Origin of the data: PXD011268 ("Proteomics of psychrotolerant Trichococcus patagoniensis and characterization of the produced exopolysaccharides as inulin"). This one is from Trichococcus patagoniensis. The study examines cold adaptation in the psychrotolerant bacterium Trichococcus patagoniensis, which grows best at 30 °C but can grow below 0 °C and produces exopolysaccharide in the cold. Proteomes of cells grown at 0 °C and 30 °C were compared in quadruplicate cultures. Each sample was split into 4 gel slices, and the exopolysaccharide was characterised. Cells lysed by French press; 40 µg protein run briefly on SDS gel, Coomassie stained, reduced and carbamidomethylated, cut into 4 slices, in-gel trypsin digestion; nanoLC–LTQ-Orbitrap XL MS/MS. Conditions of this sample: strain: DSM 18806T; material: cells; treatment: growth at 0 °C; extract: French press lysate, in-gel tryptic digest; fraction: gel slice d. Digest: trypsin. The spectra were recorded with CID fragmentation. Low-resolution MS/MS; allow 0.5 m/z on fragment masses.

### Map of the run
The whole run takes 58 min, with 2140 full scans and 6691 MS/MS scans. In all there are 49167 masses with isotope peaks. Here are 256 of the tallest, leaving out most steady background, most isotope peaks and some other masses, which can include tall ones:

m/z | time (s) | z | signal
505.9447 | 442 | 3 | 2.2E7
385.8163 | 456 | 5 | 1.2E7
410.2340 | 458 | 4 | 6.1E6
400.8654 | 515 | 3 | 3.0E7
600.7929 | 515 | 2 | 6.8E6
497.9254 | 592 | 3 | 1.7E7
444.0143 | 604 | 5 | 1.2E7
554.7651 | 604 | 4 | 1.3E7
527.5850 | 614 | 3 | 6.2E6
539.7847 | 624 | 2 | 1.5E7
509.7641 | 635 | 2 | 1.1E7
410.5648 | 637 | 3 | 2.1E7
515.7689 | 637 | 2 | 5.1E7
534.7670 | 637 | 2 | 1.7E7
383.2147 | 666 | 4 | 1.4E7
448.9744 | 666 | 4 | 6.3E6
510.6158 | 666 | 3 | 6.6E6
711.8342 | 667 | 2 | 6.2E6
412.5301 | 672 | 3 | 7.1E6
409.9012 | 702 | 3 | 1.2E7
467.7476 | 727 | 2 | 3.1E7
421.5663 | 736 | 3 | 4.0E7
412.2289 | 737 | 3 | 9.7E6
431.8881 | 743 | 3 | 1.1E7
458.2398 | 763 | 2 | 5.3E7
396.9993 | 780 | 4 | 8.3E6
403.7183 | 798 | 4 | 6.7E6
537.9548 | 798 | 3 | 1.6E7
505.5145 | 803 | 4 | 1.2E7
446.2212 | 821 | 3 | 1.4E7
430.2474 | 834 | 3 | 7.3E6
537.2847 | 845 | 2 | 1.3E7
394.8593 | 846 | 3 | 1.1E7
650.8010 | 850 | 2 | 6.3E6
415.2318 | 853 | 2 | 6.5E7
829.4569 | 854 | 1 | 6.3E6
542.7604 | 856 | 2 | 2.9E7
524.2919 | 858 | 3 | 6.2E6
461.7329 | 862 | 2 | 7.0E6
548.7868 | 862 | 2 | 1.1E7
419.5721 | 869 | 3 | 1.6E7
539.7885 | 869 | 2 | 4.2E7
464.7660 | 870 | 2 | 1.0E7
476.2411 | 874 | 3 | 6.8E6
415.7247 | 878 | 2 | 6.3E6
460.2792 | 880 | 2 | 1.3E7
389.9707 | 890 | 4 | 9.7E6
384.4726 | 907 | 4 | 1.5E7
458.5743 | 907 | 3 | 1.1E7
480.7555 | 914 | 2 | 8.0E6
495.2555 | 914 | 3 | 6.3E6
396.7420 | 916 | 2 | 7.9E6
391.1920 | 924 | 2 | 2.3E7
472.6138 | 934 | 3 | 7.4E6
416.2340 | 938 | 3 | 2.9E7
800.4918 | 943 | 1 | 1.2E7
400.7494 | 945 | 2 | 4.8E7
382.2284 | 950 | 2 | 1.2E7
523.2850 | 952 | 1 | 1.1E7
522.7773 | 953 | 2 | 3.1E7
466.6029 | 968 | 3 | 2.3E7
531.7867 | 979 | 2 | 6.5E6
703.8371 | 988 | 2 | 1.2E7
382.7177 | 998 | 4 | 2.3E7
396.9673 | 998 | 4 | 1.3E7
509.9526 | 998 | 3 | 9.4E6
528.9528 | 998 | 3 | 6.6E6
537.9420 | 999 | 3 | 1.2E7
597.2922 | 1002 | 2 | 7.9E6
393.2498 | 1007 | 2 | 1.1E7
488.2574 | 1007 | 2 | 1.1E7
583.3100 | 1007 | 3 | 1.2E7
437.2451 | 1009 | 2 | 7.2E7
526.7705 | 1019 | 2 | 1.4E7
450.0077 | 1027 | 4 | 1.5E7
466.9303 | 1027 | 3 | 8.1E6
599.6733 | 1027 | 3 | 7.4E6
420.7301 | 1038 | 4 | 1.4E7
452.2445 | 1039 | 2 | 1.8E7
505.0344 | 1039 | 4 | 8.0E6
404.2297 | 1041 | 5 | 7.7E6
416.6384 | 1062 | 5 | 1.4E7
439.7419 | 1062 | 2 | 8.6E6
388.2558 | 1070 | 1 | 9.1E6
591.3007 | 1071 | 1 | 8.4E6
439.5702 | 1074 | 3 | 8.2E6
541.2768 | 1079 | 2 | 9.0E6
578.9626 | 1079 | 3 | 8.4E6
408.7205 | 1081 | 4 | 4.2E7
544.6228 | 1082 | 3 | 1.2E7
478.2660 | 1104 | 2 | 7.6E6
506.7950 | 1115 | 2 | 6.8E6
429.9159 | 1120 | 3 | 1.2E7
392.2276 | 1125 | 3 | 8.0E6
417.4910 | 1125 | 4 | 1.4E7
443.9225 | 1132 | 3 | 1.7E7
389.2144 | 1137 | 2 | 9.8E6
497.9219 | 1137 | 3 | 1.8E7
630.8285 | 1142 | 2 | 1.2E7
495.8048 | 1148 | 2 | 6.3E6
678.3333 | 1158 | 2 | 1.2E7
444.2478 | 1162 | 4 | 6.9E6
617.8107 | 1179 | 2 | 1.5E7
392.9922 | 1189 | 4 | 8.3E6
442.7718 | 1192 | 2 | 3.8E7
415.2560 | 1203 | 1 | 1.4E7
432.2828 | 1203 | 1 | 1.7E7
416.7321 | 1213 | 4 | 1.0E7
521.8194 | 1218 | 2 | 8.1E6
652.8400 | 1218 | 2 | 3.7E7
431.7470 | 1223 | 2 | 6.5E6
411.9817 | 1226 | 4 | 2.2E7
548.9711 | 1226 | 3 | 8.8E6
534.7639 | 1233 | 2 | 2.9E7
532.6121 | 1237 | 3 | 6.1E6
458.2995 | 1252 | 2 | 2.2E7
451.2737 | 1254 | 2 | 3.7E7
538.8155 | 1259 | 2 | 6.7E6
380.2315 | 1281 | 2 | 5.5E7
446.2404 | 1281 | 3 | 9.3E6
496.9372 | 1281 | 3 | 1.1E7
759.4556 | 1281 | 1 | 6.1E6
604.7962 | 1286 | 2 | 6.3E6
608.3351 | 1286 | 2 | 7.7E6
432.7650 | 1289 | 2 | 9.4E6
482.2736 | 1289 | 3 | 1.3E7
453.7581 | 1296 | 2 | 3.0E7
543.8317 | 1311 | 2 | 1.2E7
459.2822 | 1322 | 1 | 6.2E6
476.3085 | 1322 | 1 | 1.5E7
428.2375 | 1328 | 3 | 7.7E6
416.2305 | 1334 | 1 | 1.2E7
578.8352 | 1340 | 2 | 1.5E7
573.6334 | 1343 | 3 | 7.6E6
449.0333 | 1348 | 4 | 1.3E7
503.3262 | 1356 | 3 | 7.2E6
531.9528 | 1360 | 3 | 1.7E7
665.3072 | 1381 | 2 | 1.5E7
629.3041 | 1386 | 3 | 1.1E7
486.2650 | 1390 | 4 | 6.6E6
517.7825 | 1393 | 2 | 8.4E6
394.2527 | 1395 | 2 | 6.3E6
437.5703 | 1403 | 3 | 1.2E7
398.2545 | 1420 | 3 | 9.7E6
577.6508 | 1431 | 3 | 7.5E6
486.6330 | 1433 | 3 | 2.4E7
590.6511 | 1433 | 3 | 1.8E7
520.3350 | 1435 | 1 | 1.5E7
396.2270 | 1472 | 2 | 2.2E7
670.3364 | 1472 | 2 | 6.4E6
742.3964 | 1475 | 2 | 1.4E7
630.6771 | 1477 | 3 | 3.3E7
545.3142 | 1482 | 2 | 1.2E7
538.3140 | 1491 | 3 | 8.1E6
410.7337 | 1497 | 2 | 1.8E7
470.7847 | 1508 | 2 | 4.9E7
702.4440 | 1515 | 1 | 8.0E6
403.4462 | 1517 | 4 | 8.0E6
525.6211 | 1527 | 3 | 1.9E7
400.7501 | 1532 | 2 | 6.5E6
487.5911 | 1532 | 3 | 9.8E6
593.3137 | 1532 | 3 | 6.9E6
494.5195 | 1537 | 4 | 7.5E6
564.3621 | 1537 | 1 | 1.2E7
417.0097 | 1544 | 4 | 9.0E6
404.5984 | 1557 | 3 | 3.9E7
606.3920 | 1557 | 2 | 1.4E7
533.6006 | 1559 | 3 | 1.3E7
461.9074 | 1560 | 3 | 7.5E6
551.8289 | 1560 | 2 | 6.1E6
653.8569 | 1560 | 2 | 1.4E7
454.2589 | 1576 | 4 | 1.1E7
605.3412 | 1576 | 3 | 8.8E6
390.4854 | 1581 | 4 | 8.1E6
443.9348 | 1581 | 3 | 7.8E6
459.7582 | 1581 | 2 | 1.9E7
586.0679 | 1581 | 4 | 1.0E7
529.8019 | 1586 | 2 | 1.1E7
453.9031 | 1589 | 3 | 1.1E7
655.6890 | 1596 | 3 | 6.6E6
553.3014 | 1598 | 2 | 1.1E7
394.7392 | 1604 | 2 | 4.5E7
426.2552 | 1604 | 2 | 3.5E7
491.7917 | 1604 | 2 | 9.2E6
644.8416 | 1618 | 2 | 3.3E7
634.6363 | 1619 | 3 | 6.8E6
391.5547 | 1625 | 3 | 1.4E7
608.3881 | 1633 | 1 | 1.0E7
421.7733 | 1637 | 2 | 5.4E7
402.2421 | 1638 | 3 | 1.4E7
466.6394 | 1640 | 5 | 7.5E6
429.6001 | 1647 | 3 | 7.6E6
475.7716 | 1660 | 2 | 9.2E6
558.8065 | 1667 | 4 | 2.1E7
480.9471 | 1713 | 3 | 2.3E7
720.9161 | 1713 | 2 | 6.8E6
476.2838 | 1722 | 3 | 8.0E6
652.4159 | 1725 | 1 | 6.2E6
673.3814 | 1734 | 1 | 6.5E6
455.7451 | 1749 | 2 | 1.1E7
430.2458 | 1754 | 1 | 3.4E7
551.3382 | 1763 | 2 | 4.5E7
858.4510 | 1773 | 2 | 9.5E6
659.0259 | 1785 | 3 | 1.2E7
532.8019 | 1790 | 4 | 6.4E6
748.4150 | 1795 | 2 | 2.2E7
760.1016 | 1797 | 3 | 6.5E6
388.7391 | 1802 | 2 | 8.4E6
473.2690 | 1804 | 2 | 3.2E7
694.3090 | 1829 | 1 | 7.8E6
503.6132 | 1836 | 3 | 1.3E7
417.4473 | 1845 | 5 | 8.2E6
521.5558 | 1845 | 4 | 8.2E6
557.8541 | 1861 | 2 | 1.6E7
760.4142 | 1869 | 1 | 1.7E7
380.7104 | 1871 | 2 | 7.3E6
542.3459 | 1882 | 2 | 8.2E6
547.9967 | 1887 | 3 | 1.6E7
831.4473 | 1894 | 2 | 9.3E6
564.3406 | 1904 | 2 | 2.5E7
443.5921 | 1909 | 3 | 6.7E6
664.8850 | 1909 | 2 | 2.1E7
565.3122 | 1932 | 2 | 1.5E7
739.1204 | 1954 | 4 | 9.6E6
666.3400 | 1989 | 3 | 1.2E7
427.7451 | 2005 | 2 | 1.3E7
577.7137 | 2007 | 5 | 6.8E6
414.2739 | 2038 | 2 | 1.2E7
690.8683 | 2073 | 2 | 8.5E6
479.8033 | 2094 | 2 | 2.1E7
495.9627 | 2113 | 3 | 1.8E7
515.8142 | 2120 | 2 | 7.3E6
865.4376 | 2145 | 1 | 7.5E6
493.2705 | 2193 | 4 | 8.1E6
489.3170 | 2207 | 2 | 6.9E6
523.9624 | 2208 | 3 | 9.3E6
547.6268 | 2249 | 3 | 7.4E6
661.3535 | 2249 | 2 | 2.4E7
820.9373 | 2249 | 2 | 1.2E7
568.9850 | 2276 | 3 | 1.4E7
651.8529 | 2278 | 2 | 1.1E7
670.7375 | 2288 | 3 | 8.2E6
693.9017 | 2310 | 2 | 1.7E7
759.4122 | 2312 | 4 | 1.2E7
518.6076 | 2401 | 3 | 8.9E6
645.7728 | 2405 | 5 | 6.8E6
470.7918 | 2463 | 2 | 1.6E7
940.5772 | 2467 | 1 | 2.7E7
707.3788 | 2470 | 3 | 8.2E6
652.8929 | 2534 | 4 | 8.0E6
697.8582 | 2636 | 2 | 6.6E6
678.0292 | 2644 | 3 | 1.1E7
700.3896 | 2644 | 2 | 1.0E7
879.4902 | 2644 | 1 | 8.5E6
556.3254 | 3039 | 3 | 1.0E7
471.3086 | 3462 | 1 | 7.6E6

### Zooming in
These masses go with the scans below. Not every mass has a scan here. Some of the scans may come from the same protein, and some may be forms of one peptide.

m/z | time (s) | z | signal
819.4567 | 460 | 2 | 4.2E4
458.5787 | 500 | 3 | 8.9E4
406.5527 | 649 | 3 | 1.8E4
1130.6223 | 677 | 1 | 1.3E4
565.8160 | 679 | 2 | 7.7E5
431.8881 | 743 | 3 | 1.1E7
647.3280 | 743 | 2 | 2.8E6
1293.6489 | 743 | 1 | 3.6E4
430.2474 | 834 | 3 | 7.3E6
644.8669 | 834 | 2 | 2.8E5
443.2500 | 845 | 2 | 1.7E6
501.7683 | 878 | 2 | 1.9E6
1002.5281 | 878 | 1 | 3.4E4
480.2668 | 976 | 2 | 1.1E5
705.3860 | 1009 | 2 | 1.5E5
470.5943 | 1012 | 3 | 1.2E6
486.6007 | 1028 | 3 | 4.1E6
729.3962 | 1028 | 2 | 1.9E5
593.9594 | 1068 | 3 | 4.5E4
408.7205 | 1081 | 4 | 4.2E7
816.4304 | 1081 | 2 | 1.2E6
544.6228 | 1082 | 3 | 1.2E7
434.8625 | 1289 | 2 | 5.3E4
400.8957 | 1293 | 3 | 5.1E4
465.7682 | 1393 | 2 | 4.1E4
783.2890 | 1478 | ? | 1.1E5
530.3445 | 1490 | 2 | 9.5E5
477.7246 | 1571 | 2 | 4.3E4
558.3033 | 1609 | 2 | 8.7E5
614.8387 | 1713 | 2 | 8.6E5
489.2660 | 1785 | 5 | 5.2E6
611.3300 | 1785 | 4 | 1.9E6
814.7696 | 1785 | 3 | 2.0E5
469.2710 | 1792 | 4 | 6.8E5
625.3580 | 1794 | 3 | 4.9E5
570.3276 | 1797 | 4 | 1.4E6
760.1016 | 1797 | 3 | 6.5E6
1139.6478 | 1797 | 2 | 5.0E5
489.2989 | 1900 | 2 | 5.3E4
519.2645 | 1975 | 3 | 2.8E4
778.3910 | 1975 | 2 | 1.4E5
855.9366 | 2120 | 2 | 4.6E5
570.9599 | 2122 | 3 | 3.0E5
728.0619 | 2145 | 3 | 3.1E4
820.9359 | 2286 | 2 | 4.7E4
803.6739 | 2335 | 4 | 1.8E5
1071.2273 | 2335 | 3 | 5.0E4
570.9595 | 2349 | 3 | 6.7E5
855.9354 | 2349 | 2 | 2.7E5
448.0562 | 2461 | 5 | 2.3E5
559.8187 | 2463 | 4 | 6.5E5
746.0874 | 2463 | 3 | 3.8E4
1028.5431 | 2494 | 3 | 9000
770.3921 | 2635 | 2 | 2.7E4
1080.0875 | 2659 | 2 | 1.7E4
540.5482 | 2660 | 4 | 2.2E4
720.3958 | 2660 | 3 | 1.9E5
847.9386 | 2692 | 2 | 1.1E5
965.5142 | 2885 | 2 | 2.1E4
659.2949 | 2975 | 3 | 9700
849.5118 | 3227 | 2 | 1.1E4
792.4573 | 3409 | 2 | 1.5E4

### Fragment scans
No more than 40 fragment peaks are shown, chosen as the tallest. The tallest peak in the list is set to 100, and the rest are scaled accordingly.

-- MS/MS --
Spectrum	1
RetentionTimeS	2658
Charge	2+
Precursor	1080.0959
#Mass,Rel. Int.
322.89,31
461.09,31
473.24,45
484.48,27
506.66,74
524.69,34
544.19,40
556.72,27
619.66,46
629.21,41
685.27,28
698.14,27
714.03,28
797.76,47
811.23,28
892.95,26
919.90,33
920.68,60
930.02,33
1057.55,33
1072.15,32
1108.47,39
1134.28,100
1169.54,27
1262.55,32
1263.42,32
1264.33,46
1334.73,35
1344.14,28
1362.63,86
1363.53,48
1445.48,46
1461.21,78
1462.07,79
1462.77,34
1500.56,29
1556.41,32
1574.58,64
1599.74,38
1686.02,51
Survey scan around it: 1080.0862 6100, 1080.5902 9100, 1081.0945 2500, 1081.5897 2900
Top hit: VAEGDLIVVETLNFDAPKTK
Probability correct: 0.99
Peak assignments: 473.24 y4, 544.19 y5, 920.68 y8, 1134.28 y10, 1263.42 y11, 1362.63 y12, 1574.58 y14, 698.14 b7, 1500.56 b14, 892.95 y16-H2O²⁺, 1108.47 b11-H2O, 1363.53 y12 isotope

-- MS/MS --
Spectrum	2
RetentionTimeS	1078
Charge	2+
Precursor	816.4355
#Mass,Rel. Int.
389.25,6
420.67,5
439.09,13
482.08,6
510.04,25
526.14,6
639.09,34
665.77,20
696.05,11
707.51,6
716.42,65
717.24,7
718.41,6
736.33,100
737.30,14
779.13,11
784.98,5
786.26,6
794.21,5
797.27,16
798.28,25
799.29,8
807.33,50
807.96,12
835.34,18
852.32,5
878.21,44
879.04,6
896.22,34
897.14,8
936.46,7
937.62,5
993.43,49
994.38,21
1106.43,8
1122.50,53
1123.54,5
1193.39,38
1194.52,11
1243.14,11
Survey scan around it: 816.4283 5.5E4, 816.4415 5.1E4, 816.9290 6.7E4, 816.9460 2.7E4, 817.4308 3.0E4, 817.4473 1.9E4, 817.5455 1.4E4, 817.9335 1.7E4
Top hit: AETHAEGTVPLHTLR
Probability correct: 0.99
Peak assignments: 389.25 y3, 526.14 y4, 736.33 y6, 835.34 y7, 936.46 y8, 993.43 y9, 1122.50 y10, 1193.39 y11, 665.77 y12²⁺, 716.42 y13²⁺, 439.09 b4, 510.04 b5, 639.09 b6, 696.05 b7, 797.27 b8, 896.22 b9, 1106.43 b11, 779.13 b8-H2O, 878.21 b9-H2O, 482.08 a5, 807.33 precursor-H2O²⁺, 737.30 y6 isotope, 879.04 b9-H2O isotope, 897.14 b9 isotope, 937.62 y8 isotope, 994.38 y9 isotope, 1123.54 y10 isotope, 1194.52 y11 isotope

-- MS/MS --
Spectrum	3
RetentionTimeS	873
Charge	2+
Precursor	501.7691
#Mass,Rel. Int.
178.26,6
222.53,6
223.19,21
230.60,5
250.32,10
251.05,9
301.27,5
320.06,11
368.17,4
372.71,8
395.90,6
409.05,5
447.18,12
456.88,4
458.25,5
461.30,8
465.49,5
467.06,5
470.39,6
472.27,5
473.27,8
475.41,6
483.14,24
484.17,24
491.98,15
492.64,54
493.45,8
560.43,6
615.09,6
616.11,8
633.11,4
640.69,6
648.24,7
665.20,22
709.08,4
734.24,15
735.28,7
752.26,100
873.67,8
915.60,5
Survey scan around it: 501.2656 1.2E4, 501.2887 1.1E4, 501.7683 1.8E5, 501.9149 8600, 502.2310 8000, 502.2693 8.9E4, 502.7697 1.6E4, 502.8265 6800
Top hit: SYSYKLNK
Probability correct: 0.90
Peak assignments: 665.20 y5, 752.26 y6, 458.25 y7²⁺, 251.05 b2, 648.24 y5-NH3, 734.24 y6-H2O, 320.06 b3-H2O, 483.14 b4-H2O, 223.19 a2, 492.64 precursor-H2O²⁺

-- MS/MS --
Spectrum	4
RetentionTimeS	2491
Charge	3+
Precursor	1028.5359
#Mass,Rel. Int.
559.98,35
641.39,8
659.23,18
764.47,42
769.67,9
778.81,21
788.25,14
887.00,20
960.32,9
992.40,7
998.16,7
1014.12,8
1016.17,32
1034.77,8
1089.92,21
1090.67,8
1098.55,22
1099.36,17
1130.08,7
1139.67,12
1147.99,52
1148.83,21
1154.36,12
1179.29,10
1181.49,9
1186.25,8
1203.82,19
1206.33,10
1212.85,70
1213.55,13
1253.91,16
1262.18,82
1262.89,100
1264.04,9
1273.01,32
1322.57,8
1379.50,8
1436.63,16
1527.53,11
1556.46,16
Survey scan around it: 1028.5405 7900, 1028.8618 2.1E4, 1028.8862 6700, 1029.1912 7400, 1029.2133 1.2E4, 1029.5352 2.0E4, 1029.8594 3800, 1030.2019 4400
Top hit: LVLNVGYSHPVEFTPEDGIEVEVPTNTK
Probability correct: 0.90
Peak assignments: 559.98 y5, 659.23 y6, 788.25 y7, 887.00 y8, 1016.17 y9, 1186.25 y11, 1527.53 y14, 764.47 y14²⁺, 1273.01 y23²⁺, 1322.57 y24²⁺, 1379.50 y25²⁺, 1436.63 y26²⁺, 1179.29 b11, 1556.46 b14, 778.81 b14²⁺, 1034.77 b19²⁺, 1098.55 b20²⁺, 1212.85 b22²⁺, 1262.89 b23²⁺, 998.16 y9-H2O, 1089.92 b20-H2O²⁺, 1203.82 b22-H2O²⁺, 769.67 b14-H2O²⁺ or y21-H2O³⁺, 1139.67 b21-H2O²⁺ or b21-NH3²⁺, 1154.36 y21-NH3²⁺ or y21-H2O²⁺, 1253.91 b23-NH3²⁺ or b23-H2O²⁺

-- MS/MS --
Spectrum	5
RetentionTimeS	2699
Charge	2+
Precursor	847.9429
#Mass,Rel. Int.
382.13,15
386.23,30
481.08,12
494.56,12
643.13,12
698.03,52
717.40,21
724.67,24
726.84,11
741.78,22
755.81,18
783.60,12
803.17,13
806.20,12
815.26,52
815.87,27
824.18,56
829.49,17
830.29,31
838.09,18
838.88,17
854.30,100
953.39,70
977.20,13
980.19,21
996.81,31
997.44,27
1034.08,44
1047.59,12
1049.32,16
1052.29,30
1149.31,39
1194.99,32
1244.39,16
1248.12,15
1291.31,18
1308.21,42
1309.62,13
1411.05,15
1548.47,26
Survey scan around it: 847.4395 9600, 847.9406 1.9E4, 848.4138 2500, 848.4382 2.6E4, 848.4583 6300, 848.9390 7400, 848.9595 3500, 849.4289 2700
Top hit: ALVNNMVVGVSEGFMK
Probability correct: 0.90
Peak assignments: 698.03 y6, 854.30 y8, 953.39 y9, 1052.29 y10, 755.81 y14²⁺, 643.13 b6, 997.44 b10, 1548.47 b15, 824.18 b8-NH3

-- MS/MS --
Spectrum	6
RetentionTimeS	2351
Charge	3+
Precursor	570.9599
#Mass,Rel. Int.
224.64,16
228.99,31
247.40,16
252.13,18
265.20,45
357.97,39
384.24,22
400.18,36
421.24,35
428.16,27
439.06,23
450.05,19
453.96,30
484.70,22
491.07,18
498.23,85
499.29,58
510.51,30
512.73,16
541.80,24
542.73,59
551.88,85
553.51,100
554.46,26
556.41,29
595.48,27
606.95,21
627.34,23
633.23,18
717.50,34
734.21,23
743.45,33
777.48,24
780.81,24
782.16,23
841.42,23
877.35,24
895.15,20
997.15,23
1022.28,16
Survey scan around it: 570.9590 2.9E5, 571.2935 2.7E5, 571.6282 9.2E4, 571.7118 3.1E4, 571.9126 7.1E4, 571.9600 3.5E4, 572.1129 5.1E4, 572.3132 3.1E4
Top hit: ALVNNMVVGVSEGFM(ox)K
Probability correct: 0.90
Peak assignments: 498.23 y4, 627.34 y5, 357.97 y6²⁺, 841.42 b8, 421.24 b8²⁺, 450.05 b9²⁺, 542.73 b11²⁺

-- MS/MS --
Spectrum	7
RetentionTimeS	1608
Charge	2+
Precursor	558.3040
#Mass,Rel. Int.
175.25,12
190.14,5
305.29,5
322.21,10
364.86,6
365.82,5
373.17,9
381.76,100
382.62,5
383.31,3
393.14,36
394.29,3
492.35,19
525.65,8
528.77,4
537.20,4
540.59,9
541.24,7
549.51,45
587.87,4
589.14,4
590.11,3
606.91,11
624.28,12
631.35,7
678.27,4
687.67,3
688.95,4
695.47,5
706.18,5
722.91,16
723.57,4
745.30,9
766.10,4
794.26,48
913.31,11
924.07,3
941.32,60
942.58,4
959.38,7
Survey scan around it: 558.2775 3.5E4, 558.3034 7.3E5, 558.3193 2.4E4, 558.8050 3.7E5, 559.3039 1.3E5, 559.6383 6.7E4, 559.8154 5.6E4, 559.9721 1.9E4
Top hit: (pyro)-QLENRVAFR
Probability correct: 0.99
Peak assignments: 175.25 y1, 322.21 y2, 393.14 y3, 492.35 y4, 381.76 y6²⁺, 624.28 b5, 794.26 b7, 941.32 b8, 631.35 y5-NH3, 745.30 y6-NH3, 706.18 b6-NH3, 549.51 precursor-H2O²⁺, 394.29 y3 isotope

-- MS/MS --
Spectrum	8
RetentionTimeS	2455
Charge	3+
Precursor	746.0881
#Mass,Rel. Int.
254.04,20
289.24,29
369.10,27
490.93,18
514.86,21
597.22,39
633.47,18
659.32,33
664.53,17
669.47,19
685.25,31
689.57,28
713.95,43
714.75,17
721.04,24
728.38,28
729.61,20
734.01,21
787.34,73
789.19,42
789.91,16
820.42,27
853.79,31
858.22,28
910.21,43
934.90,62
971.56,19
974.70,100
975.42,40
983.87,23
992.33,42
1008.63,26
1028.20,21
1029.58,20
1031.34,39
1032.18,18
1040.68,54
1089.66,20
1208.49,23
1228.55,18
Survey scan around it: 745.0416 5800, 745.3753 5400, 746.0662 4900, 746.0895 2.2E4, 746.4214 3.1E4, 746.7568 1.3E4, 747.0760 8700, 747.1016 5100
Top hit: RPDLDAKLVAEGIAKQLENR
Probability correct: 0.99
Peak assignments: 289.24 y2, 659.32 y5, 787.34 y6, 858.22 y7, 971.56 y8, 514.86 y9²⁺, 1228.55 y11, 664.53 y12²⁺, 721.04 y13²⁺, 820.42 y15²⁺, 934.90 y17²⁺, 992.33 y18²⁺, 1040.68 y19²⁺, 254.04 b2, 369.10 b3, 597.22 b5, 1008.63 b9, 1208.49 b11, 633.47 b12²⁺, 789.19 b15²⁺, 853.79 b16²⁺, 910.21 b17²⁺, 974.70 b18²⁺, 1031.34 b19²⁺

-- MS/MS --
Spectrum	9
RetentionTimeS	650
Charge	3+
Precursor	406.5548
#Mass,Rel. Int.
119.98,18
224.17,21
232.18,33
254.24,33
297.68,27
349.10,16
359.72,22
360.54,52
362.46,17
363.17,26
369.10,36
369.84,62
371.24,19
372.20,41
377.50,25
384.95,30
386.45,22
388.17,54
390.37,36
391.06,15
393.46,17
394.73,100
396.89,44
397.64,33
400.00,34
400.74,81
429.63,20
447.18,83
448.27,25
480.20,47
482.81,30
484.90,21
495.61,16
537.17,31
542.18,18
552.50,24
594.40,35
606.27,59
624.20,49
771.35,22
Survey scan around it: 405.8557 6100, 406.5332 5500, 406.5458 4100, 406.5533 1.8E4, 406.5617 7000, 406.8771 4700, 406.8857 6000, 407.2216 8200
Top hit: PRPEGSFSKGR
Probability correct: 0.99
Peak assignments: 232.18 y2, 447.18 y4, 224.17 y4²⁺, 594.40 y5, 297.68 y5²⁺, 369.84 y7²⁺, 482.81 y9²⁺, 254.24 b2, 480.20 b4, 537.17 b5, 624.20 b6, 771.35 b7, 386.45 b7²⁺, 429.63 b8²⁺, 484.90 b9-H2O²⁺, 400.74 precursor-H2O³⁺, 119.98 imm F, 448.27 y4 isotope

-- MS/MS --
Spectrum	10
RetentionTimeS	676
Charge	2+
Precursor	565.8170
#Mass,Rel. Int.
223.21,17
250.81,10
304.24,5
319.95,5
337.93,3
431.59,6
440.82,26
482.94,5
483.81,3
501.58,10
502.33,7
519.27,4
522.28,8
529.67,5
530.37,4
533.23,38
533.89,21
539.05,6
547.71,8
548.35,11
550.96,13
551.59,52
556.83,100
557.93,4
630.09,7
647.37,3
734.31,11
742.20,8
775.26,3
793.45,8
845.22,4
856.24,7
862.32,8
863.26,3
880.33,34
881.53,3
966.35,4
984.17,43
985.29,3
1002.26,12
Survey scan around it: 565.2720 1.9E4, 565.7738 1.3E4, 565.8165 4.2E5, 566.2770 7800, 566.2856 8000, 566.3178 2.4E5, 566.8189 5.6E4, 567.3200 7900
Relative to scan 3, the neutral mass is about 128.10 Da heavier. Shared peaks include scan 3's b2. Shifted by that mass, divided by the ion's charge: that scan's y5 to 793.45 (y6 here), y6 to 880.33 (y7 here), y7²⁺ to 522.28 (y8²⁺ here).
Top hit: SYSYKLNKK
Probability correct: 0.99
Peak assignments: 630.09 y5, 793.45 y6, 880.33 y7, 440.82 y7²⁺, 522.28 y8²⁺, 250.81 b2, 337.93 b3, 742.20 b6, 856.24 b7, 984.17 b8, 775.26 y6-H2O, 862.32 y7-H2O, 319.95 b3-H2O, 482.94 b4-H2O, 966.35 b8-H2O, 556.83 precursor-H2O²⁺, 881.53 y7 isotope, 985.29 b8 isotope

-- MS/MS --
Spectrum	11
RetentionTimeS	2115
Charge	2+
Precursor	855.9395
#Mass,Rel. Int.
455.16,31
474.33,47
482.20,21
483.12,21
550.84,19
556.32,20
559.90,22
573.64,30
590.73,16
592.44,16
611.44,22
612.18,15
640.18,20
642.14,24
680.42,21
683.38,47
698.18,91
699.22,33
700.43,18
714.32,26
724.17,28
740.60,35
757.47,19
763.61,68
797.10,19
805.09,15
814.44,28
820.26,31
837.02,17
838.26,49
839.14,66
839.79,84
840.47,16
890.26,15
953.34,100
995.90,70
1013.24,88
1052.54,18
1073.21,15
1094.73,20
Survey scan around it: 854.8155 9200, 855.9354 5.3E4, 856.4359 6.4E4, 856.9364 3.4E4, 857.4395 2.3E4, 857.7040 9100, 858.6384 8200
Relative to scan 5, the neutral mass is about 15.99 Da heavier. Recurring here: that scan's y6, y9 and y10. Moved by the same mass, divided by the ion's charge: scan 5's b10 to 1013.24, y14²⁺ to 763.61.
Top hit: ALVNNM(ox)VVGVSEGFMK
Probability correct: 0.99
Peak assignments: 482.20 y4, 698.18 y6, 797.10 y7, 953.34 y9, 1052.54 y10, 714.32 y13²⁺, 763.61 y14²⁺, 820.26 y15²⁺, 1013.24 b10, 642.14 b6-NH3, 699.22 y6 isotope

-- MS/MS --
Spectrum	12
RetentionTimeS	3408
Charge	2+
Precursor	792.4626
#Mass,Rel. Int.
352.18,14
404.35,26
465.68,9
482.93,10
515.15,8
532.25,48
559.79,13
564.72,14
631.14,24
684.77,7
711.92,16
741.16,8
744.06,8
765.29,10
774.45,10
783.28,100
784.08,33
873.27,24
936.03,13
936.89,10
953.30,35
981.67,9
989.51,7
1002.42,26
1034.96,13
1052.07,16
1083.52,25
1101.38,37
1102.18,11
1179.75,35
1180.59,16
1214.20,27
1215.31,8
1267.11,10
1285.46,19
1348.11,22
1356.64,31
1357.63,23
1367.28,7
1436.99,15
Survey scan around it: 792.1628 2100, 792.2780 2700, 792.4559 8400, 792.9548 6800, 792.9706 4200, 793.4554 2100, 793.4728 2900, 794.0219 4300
Top hit: QVAAIVEEIVQSVAK
Probability correct: 0.99
Peak assignments: 532.25 y5, 631.14 y6, 744.06 y7, 873.27 y8, 1002.42 y9, 1101.38 y10, 1285.46 y12, 1356.64 y13, 482.93 b5, 953.30 b9, 515.15 y5-NH3, 1083.52 y10-H2O, 352.18 b4-H2O, 783.28 precursor-H2O²⁺, 1102.18 y10 isotope, 1357.63 y13 isotope

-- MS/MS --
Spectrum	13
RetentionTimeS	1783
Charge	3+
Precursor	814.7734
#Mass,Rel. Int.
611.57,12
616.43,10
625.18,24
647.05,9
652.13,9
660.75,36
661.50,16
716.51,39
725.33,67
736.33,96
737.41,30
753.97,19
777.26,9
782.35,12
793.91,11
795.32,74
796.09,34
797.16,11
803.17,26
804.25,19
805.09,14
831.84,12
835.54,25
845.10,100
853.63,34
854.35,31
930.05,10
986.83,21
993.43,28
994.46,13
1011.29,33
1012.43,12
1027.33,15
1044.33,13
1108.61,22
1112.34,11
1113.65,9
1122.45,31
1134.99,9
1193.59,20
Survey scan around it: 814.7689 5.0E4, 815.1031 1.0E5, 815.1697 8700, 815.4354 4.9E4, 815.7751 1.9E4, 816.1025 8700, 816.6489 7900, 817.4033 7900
Compared with scan 2, this peptide measures about 810.44 Da heavier. Recurring here: scan 2's y6, y7, y9, y10, y11 and y13²⁺.
Top hit: LNGADIARAETHAEGTVPLHTLR
Probability correct: 0.99
Peak assignments: 736.33 y6, 835.54 y7, 993.43 y9, 1122.45 y10, 1193.59 y11, 716.51 y13²⁺, 930.05 y17²⁺, 777.26 y22³⁺, 1011.29 b10, 625.18 b12²⁺, 660.75 b13²⁺, 725.33 b14²⁺, 753.97 b15²⁺, 853.63 b17²⁺, 1027.33 b20²⁺, 1134.99 b22²⁺, 616.43 b12-H2O²⁺, 795.32 b16-H2O²⁺, 737.41 y6 isotope, 994.46 y9 isotope, 1012.43 b10 isotope

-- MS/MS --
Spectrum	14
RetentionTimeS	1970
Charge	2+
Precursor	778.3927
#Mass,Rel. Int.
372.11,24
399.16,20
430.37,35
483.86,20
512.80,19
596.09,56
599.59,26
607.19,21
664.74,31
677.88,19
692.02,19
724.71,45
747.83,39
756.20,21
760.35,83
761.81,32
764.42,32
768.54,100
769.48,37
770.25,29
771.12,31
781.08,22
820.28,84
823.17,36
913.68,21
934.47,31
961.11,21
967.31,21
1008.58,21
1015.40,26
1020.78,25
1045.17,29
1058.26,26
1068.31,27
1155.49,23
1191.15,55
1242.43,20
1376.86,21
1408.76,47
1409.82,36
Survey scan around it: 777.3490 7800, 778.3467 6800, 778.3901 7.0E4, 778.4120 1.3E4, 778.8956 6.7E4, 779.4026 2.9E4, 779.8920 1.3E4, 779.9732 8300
Top hit: GELTSTFNEM(ox)IGIK
Probability correct: 0.90
Peak assignments: 430.37 y4, 820.28 y7, 967.31 y8, 1068.31 y9, 1155.49 y10

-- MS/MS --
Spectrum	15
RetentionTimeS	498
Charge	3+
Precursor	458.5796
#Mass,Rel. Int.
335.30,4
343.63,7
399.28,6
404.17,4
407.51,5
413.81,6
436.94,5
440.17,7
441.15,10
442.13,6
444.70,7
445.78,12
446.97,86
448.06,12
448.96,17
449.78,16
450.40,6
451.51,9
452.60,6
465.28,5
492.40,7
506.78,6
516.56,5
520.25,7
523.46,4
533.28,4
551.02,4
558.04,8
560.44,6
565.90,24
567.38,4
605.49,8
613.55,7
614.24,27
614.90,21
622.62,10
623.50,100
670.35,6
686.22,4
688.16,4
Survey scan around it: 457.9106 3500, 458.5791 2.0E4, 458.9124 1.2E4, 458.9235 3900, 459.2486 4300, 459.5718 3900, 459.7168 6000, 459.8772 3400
Top hit: KDFSAHQDKGLK
Probability correct: 0.99
Peak assignments: 560.44 y5, 448.96 y8²⁺, 565.90 y10²⁺, 623.50 y11²⁺, 686.22 b6, 558.04 b10²⁺, 614.24 b11²⁺ or y11-H2O²⁺

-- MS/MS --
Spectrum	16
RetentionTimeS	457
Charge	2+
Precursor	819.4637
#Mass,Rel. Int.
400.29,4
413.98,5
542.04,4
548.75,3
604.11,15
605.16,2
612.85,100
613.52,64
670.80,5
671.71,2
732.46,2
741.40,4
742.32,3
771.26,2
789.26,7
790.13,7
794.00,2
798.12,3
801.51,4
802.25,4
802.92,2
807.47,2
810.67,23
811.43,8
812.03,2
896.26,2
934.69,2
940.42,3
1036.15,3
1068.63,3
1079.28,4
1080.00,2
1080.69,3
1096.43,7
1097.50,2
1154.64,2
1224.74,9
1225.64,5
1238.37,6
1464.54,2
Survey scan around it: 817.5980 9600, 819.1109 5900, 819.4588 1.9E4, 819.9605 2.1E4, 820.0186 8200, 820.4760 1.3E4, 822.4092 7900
Top hit: KAVDKPAGEVSRPQR
Probability correct: 0.90
Peak assignments: 400.29 y3, 1096.43 y10, 548.75 y10²⁺, 1224.74 y11, 612.85 y11²⁺, 413.98 b4, 542.04 b5, 896.26 b9, 1238.37 b12, 1079.28 y10-NH3, 604.11 y11-H2O²⁺ or y11-NH3²⁺, 1097.50 y10 isotope, 1225.64 y11 isotope

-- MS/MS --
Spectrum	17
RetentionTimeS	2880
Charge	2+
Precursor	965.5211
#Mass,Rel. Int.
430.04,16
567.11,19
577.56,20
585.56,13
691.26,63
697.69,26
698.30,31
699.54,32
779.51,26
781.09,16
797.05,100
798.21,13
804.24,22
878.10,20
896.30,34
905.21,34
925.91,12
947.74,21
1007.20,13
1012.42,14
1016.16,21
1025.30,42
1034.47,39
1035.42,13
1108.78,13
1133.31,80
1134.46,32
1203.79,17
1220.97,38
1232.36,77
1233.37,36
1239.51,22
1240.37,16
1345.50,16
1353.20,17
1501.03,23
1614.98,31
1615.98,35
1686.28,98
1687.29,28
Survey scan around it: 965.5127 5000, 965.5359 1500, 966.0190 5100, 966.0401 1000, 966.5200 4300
Compared with scan 1, the neutral mass is about 229.15 Da lighter. Shared peaks include that scan's b7. Moved by the same mass: scan 1's y8 to 691.26 (y6 here), y10 to 905.21 (y8 here), y11 to 1034.47 (y9 here), y12 to 1133.31 (y10 here), y14 to 1345.50 (y12 here).
Top hit: VAEGDLIVVETLNFDAPK
Probability correct: 0.99
Peak assignments: 430.04 y4, 691.26 y6, 804.24 y7, 905.21 y8, 1034.47 y9, 1133.31 y10, 1232.36 y11, 1345.50 y12, 698.30 b7, 797.05 b8, 896.30 b9, 1025.30 b10, 1239.51 b12, 1007.20 b10-H2O, 567.11 b6-H2O or y10²⁺, 798.21 b8 isotope, 1035.42 y9 isotope, 1134.46 y10 isotope, 1233.37 y11 isotope, 1240.37 b12 isotope

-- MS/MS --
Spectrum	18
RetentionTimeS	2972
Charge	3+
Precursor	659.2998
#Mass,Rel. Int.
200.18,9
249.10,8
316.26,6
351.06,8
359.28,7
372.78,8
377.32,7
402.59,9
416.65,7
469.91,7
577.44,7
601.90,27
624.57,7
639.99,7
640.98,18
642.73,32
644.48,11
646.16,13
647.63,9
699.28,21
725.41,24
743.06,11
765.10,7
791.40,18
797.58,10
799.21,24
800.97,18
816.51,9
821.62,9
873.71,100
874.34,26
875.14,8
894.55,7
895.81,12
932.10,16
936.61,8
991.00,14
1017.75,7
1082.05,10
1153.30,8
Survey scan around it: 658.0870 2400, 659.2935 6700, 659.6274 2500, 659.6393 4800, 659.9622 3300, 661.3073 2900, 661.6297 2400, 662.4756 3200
Top hit: NDFDSLMSGFLKDSEDR
Probability correct: 0.90
Peak assignments: 577.44 y10²⁺, 642.73 y11²⁺, 699.28 y12²⁺, 743.06 y13²⁺, 873.71 y15²⁺, 377.32 b3, 791.40 y14-H2O²⁺, 359.28 b3-H2O

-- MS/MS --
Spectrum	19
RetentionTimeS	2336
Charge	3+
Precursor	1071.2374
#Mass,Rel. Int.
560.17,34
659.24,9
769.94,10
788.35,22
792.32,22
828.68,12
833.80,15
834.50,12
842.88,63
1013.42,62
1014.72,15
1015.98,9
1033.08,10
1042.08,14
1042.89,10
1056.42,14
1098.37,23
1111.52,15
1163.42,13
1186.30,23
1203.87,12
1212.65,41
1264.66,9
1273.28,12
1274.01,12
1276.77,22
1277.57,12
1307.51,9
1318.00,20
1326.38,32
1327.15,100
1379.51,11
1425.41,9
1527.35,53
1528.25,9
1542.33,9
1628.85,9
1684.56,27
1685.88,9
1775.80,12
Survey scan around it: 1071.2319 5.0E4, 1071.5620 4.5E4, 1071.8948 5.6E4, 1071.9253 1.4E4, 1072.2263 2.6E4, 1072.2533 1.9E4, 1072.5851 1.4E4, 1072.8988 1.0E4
Against scan 4, this peptide measures about 128.10 Da heavier. Recurring here: that scan's y5, y6, y7, y23²⁺ and y25²⁺. Shifted by that mass, divided by the ion's charge: scan 4's b11 to 1307.51 (b12 here), b14²⁺ to 842.88 (b15²⁺ here), b19²⁺ to 1098.37 (b20²⁺ here), b23²⁺ to 1327.15 (b24²⁺ here).
Top hit: KLVLNVGYSHPVEFTPEDGIEVEVPTNTK
Probability correct: 0.99
Peak assignments: 560.17 y5, 659.24 y6, 788.35 y7, 1775.80 y16, 1273.28 y23²⁺, 1379.51 y25²⁺, 1542.33 y28²⁺, 1111.52 b10, 1307.51 b12, 792.32 b14²⁺, 842.88 b15²⁺, 1013.42 b18²⁺, 1098.37 b20²⁺, 1212.65 b22²⁺, 1327.15 b24²⁺, 833.80 b15-H2O²⁺, 1033.08 b19-H2O²⁺, 1042.08 b19²⁺ or y19-H2O²⁺, 1163.42 y21²⁺ or b21²⁺

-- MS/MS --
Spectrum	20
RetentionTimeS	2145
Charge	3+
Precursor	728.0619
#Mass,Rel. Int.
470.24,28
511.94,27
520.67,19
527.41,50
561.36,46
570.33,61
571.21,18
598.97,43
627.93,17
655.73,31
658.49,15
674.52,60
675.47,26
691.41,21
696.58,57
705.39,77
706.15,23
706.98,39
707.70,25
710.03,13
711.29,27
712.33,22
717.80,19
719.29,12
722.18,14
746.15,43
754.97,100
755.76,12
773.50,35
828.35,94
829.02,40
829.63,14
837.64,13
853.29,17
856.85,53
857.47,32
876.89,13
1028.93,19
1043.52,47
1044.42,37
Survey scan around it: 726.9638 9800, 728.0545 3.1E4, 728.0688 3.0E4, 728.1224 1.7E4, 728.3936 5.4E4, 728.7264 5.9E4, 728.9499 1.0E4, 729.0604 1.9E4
Top hit: QGSIRSPQWVGGGVVFGPTPR
Probability correct: 0.90
Peak assignments: 470.24 y4, 527.41 y5, 674.52 y6, 773.50 y7, 1043.52 y11, 570.33 b10²⁺, 598.97 b11²⁺, 705.39 b14²⁺, 754.97 b15²⁺, 828.35 b16²⁺, 856.85 b17²⁺, 722.18 precursor-H2O³⁺, 675.47 y6 isotope, 1044.42 y11 isotope

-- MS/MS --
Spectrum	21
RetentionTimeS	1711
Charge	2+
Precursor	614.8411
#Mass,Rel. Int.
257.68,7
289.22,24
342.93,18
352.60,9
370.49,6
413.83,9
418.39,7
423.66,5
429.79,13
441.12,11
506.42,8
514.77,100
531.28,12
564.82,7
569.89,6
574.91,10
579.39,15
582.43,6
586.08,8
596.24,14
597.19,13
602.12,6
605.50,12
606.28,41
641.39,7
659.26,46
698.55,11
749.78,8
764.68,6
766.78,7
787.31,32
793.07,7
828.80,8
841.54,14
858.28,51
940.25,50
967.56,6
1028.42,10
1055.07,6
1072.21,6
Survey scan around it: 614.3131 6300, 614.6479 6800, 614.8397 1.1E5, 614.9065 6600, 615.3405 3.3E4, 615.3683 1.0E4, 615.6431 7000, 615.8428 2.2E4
Relative to scan 8, this peptide measures about 1007.57 Da lighter. Recurring here: that scan's y2, y5, y6, y7 and y9²⁺.
Top hit: AEGIAKQLENR
Probability correct: 0.99
Peak assignments: 289.22 y2, 531.28 y4, 659.26 y5, 787.31 y6, 858.28 y7, 429.79 y7²⁺, 1028.42 y9, 514.77 y9²⁺, 579.39 y10²⁺, 940.25 b9, 641.39 y5-H2O, 342.93 a4, 605.50 precursor-H2O²⁺

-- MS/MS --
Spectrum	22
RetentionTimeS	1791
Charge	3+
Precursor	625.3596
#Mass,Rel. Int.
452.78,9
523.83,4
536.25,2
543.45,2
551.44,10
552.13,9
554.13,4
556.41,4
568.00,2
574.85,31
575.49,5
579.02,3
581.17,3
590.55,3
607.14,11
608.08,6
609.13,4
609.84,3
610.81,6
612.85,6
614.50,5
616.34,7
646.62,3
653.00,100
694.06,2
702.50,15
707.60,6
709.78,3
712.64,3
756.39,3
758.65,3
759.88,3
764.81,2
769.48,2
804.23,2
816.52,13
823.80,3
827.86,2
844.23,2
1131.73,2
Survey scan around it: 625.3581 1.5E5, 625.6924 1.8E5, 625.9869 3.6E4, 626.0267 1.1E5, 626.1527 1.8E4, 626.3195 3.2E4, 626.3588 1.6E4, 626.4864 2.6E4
Top hit: ELDLVGVGYRAQLQGKK
Probability correct: 0.90
Peak assignments: 574.85 y10²⁺, 653.00 y12²⁺, 702.50 y13²⁺, 816.52 y15²⁺, 552.13 b10²⁺

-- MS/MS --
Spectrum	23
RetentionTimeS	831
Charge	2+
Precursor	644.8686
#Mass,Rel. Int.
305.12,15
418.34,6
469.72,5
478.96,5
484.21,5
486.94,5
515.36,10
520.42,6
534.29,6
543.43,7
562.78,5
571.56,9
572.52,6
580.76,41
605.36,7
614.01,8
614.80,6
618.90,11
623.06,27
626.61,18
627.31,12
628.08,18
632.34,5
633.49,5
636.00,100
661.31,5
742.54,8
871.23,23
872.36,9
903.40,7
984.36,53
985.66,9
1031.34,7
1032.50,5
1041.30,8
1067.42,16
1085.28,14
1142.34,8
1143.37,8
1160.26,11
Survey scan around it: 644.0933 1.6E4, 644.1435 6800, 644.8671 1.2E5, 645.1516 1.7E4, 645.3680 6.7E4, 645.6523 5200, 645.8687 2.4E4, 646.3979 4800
Top hit: TRKELNELTGK
Probability correct: 0.99
Peak assignments: 305.12 y3, 661.31 y6, 903.40 y8, 1031.34 y9, 628.08 b5, 871.23 b7, 984.36 b8, 1085.28 b9, 1142.34 b10, 571.56 b10²⁺, 1067.42 b9-H2O, 636.00 precursor-H2O²⁺, 872.36 b7 isotope, 1032.50 y9 isotope

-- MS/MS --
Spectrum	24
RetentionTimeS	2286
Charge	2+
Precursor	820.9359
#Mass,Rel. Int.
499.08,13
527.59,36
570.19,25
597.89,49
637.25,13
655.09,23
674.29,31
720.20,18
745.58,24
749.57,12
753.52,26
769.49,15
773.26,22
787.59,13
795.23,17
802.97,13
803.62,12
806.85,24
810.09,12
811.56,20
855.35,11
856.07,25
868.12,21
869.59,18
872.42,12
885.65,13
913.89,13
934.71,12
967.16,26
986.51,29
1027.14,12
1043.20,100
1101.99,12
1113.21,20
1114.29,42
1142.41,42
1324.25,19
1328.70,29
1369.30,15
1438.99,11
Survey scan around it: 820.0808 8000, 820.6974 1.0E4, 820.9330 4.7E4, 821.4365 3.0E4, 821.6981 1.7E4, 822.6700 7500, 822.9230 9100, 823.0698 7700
Against scan 20, this peptide measures about 541.31 Da lighter. The peaks in common include that scan's y6, y7 and y11.
Top hit: SPQWVGGGVVFGPTPR
Probability correct: 0.99
Peak assignments: 674.29 y6, 773.26 y7, 872.42 y8, 986.51 y10, 1043.20 y11, 1142.41 y12, 1328.70 y13, 499.08 b4, 597.89 b5, 655.09 b6, 868.12 b9, 967.16 b10, 1114.29 b11, 1369.30 b14, 855.35 y8-NH3, 637.25 b6-H2O, 570.19 a5, 811.56 precursor-H2O²⁺

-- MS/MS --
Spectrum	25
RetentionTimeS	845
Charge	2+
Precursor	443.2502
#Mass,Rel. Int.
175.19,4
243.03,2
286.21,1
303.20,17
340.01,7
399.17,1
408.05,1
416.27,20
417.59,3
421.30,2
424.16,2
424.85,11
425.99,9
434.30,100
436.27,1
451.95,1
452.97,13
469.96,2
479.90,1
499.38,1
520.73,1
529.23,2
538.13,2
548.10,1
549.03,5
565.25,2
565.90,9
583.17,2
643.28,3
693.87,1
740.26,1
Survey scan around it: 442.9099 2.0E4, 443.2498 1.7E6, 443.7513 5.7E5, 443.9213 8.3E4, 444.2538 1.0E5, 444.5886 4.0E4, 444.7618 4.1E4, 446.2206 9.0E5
Top hit: QNNLIQR
Probability correct: 0.99
Peak assignments: 175.19 y1, 303.20 y2, 416.27 y3, 643.28 y5, 583.17 b5, 340.01 b3-NH3, 452.97 b4-NH3, 565.25 b5-H2O, 434.30 precursor-H2O²⁺

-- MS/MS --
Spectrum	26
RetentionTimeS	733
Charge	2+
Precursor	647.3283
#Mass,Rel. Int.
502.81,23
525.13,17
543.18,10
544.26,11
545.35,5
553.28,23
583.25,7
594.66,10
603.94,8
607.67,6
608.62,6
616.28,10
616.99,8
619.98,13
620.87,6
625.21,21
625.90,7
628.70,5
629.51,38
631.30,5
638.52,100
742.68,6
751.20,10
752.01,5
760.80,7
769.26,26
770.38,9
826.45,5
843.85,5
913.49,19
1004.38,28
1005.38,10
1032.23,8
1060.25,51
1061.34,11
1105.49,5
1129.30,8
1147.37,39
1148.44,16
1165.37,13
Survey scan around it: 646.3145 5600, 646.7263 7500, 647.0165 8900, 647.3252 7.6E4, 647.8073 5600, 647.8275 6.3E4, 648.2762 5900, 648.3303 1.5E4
Top hit: STTPRPEGSFSK
Probability correct: 0.99
Peak assignments: 751.20 y7, 1004.38 y9, 502.81 y9²⁺, 1105.49 y10, 553.28 y10²⁺, 603.94 y11²⁺, 543.18 b5, 769.26 b7, 826.45 b8, 1060.25 b10, 1147.37 b11, 544.26 y10-H2O²⁺, 594.66 y11-H2O²⁺, 525.13 y5 or b5-H2O, 638.52 precursor-H2O²⁺, 752.01 y7 isotope, 770.38 b7 isotope, 1005.38 y9 isotope, 1061.34 b10 isotope, 1148.44 b11 isotope

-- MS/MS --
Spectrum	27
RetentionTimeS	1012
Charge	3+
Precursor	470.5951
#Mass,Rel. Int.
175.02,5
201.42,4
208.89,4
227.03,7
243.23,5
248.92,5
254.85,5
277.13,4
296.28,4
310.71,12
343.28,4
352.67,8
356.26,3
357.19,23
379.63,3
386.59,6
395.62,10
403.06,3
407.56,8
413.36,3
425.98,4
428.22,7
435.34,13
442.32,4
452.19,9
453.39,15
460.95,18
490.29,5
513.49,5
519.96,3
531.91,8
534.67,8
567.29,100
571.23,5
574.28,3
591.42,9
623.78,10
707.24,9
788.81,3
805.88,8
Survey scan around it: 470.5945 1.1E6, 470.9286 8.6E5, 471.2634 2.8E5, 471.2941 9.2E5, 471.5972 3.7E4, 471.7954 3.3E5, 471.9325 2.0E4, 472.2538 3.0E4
Top hit: YIAKNLSEASVSK
Probability correct: 0.90
Peak assignments: 310.71 y6²⁺, 707.24 y7, 531.91 y10²⁺, 567.29 y11²⁺, 277.13 b2, 395.62 b7²⁺

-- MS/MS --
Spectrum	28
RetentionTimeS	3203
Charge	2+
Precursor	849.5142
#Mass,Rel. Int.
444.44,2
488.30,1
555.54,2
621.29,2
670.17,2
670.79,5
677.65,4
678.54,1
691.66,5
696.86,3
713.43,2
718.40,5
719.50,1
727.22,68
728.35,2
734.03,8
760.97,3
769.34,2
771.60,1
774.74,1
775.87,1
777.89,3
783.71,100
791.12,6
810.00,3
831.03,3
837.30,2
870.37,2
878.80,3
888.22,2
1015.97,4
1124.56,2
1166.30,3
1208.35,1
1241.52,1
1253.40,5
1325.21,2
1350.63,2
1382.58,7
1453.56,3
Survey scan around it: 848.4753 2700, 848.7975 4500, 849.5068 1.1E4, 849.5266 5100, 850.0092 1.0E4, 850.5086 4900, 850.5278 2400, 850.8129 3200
Top hit: LVLTQAALSKVEEALI
Probability correct: 0.90
Peak assignments: 1124.56 b11, 1382.58 b13, 1453.56 b14, 727.22 b14²⁺, 677.65 y13-H2O²⁺, 783.71 b15²⁺ or y15-H2O²⁺

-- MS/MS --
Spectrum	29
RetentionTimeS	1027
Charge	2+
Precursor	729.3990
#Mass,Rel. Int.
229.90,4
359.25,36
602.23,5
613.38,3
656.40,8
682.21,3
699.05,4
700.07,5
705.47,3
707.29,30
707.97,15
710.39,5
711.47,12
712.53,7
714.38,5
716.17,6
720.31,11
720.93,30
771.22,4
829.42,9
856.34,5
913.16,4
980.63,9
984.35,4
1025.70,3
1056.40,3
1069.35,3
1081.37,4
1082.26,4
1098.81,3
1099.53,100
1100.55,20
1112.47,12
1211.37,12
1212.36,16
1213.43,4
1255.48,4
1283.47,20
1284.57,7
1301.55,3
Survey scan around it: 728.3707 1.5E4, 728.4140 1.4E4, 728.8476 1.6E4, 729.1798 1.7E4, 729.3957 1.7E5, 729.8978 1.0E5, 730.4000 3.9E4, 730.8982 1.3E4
Top hit: TQVSGRLNGADIAR
Probability correct: 0.99
Peak assignments: 359.25 y3, 602.23 y6, 716.17 y7, 829.42 y8, 229.90 b2, 856.34 b8, 984.35 b10, 1099.53 b11, 1212.36 b12, 1283.47 b13, 1112.47 y11-NH3, 1081.37 b11-H2O, 714.38 a7, 1255.48 a13, 720.31 precursor-H2O²⁺, 1100.55 b11 isotope, 1213.43 b12 isotope, 1284.57 b13 isotope

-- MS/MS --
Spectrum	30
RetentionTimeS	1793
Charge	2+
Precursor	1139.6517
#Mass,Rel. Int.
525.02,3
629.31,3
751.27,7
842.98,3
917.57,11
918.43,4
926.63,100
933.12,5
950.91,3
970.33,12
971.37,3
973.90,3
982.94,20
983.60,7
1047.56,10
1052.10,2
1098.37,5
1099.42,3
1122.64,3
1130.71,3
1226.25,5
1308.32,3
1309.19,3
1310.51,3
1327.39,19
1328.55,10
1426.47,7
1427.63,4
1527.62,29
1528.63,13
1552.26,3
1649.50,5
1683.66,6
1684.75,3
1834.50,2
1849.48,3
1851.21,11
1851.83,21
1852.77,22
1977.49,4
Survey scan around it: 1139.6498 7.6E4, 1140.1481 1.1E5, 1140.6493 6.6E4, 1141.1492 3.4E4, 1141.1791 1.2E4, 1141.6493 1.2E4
Top hit: AIEIPAGVTVTQQGNAVTVKGPK
Probability correct: 0.99
Peak assignments: 629.31 y6, 970.33 y10, 1098.37 y11, 1226.25 y12, 1327.39 y13, 1426.47 y14, 1527.62 y15, 1683.66 y17, 1851.83 y19, 926.63 y19²⁺, 982.94 y20²⁺, 1047.56 y21²⁺, 751.27 b8, 1052.10 b11, 1308.32 b13, 1649.50 b17, 1310.51 y13-NH3, 917.57 y19-H2O²⁺, 973.90 y20-H2O²⁺, 933.12 b10-H2O, 971.37 y10 isotope, 1099.42 y11 isotope, 1309.19 b13 isotope, 1328.55 y13 isotope, 1427.63 y14 isotope, 1528.63 y15 isotope, 1684.75 y17 isotope, 1852.77 y19 isotope

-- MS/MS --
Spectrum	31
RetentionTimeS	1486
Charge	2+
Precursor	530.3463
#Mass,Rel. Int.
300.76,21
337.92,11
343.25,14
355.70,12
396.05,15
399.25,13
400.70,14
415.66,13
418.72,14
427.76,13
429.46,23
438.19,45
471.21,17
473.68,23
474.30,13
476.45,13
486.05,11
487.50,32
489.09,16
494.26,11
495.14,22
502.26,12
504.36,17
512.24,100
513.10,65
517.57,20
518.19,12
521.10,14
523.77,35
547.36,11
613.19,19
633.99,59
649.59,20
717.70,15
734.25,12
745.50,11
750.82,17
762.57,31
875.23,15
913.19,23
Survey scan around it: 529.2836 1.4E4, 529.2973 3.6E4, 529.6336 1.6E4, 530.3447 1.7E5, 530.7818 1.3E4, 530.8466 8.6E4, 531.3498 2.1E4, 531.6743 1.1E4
Top hit: LAIKSVLSTK
Probability correct: 0.99
Peak assignments: 633.99 y6, 875.23 y8, 438.19 y8²⁺, 473.68 y9²⁺, 913.19 b9, 495.14 b5-H2O, 521.10 precursor-H2O²⁺

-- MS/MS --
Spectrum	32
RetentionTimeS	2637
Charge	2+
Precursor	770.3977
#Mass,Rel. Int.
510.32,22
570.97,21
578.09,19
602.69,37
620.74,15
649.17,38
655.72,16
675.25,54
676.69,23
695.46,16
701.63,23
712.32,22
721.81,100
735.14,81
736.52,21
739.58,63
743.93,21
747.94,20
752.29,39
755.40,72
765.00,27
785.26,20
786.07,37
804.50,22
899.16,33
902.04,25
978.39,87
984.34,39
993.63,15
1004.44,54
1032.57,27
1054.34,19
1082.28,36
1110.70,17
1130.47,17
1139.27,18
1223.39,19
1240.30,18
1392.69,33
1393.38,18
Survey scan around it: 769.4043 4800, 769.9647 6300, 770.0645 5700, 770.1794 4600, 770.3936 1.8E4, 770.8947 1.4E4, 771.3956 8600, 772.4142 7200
Top hit: GELTSTFNEMIGIK
Probability correct: 0.90
Peak assignments: 804.50 y7, 620.74 y11²⁺, 736.52 b7, 1110.70 b10, 1223.39 b11

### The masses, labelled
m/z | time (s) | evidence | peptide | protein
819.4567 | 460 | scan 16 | KAVDKPAGEVSRPQR | S1 RNA binding domain protein (A0A2T5IPA4)
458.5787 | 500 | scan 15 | KDFSAHQDKGLK | S1 RNA binding domain protein (A0A2T5IPA4)
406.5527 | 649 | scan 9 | PRPEGSFSKGR | S1 RNA binding domain protein (A0A2T5IPA4)
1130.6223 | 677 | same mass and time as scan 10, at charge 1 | SYSYKLNKK | rplD
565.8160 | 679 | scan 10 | SYSYKLNKK | rplD
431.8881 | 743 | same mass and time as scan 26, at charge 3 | STTPRPEGSFSK | S1 RNA binding domain protein (A0A2T5IPA4)
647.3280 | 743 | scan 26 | STTPRPEGSFSK | S1 RNA binding domain protein (A0A2T5IPA4)
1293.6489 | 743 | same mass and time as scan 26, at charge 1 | STTPRPEGSFSK | S1 RNA binding domain protein (A0A2T5IPA4)
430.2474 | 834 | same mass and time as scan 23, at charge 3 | TRKELNELTGK | rpsC
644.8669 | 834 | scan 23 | TRKELNELTGK | rpsC
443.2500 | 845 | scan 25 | QNNLIQR | FeoA-like protein (A0A2T5IQ12)
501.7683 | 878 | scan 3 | SYSYKLNK | rplD
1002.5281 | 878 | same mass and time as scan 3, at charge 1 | SYSYKLNK | rplD
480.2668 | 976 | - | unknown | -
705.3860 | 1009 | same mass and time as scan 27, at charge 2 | YIAKNLSEASVSK | rpsC
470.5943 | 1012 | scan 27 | YIAKNLSEASVSK | rpsC
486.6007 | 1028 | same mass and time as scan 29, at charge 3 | TQVSGRLNGADIAR | rpsC
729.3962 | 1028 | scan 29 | TQVSGRLNGADIAR | rpsC
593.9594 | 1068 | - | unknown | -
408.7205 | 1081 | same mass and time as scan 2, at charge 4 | AETHAEGTVPLHTLR | rpsC
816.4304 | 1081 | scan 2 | AETHAEGTVPLHTLR | rpsC
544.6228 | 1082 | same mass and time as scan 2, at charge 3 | AETHAEGTVPLHTLR | rpsC
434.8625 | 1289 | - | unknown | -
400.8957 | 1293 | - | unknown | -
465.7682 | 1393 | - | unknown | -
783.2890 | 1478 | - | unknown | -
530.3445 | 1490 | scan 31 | LAIKSVLSTK | rplD
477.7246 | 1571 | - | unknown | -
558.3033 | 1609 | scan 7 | (pyro)-QLENRVAFR | rpsC
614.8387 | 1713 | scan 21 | AEGIAKQLENR | rpsC
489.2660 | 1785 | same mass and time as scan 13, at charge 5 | LNGADIARAETHAEGTVPLHTLR | rpsC
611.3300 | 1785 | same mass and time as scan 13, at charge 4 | LNGADIARAETHAEGTVPLHTLR | rpsC
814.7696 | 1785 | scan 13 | LNGADIARAETHAEGTVPLHTLR | rpsC
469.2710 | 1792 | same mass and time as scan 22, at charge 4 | ELDLVGVGYRAQLQGKK | rplF
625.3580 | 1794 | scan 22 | ELDLVGVGYRAQLQGKK | rplF
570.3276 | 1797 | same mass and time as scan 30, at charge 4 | AIEIPAGVTVTQQGNAVTVKGPK | rplF
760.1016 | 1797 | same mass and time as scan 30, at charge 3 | AIEIPAGVTVTQQGNAVTVKGPK | rplF
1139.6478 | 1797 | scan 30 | AIEIPAGVTVTQQGNAVTVKGPK | rplF
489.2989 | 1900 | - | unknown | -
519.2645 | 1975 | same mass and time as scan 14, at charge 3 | GELTSTFNEM(ox)IGIK | rplF
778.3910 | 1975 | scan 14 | GELTSTFNEM(ox)IGIK | rplF
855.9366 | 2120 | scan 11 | ALVNNM(ox)VVGVSEGFMK | rplF
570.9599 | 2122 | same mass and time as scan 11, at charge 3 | ALVNNM(ox)VVGVSEGFMK | rplF
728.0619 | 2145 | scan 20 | QGSIRSPQWVGGGVVFGPTPR | rplD
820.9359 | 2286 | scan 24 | SPQWVGGGVVFGPTPR | rplD
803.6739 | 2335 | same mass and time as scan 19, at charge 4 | KLVLNVGYSHPVEFTPEDGIEVEVPTNTK | rplF
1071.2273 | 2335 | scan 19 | KLVLNVGYSHPVEFTPEDGIEVEVPTNTK | rplF
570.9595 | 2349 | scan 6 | ALVNNMVVGVSEGFM(ox)K | rplF
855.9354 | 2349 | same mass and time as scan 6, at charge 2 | ALVNNMVVGVSEGFM(ox)K | rplF
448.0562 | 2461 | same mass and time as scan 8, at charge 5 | RPDLDAKLVAEGIAKQLENR | rpsC
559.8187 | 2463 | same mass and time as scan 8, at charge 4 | RPDLDAKLVAEGIAKQLENR | rpsC
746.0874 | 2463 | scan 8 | RPDLDAKLVAEGIAKQLENR | rpsC
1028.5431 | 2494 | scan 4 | LVLNVGYSHPVEFTPEDGIEVEVPTNTK | rplF
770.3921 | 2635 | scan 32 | GELTSTFNEMIGIK | rplF
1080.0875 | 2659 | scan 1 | VAEGDLIVVETLNFDAPKTK | rplD
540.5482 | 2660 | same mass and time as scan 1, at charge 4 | VAEGDLIVVETLNFDAPKTK | rplD
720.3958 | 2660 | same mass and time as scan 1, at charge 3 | VAEGDLIVVETLNFDAPKTK | rplD
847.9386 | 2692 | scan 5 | ALVNNMVVGVSEGFMK | rplF
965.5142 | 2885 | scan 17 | VAEGDLIVVETLNFDAPK | rplD
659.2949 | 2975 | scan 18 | NDFDSLMSGFLKDSEDR | S1 RNA binding domain protein (A0A2T5IPA4)
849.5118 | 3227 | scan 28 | LVLTQAALSKVEEALI | rplD
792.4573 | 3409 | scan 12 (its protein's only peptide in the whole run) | QVAAIVEEIVQSVAK | rsfS (rests on one peptide)

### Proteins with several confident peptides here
- Scans 1, 3, 10, 17, 20, 24, 28 and 31: 8 peptides of Large ribosomal subunit protein uL4 (rplD, A0A2T5IP90). These scans cover residues 75-104, 108-137 and 192-207 of its 207 residues.
- Scans 2, 7, 8, 13, 21, 23, 27 and 29: 8 peptides of Small ribosomal subunit protein uS3 (rpsC, A0A2T5IP89). These scans cover residues 41-53, 86-96, 107-130 and 150-178 of its 218 residues.
- Scans 4, 5, 6, 11, 14, 19, 22, 30 and 32: 6 peptides of Large ribosomal subunit protein uL6 (rplF, A0A2T5IP81). These scans cover residues 8-44 and 70-130 of its 178 residues.
- Scans 9, 15, 16, 18 and 26: 5 peptides of S1 RNA binding domain protein (C8U37_10341, A0A2T5IPA4). These scans cover residues 75-89 and 97-139 of its 159 residues.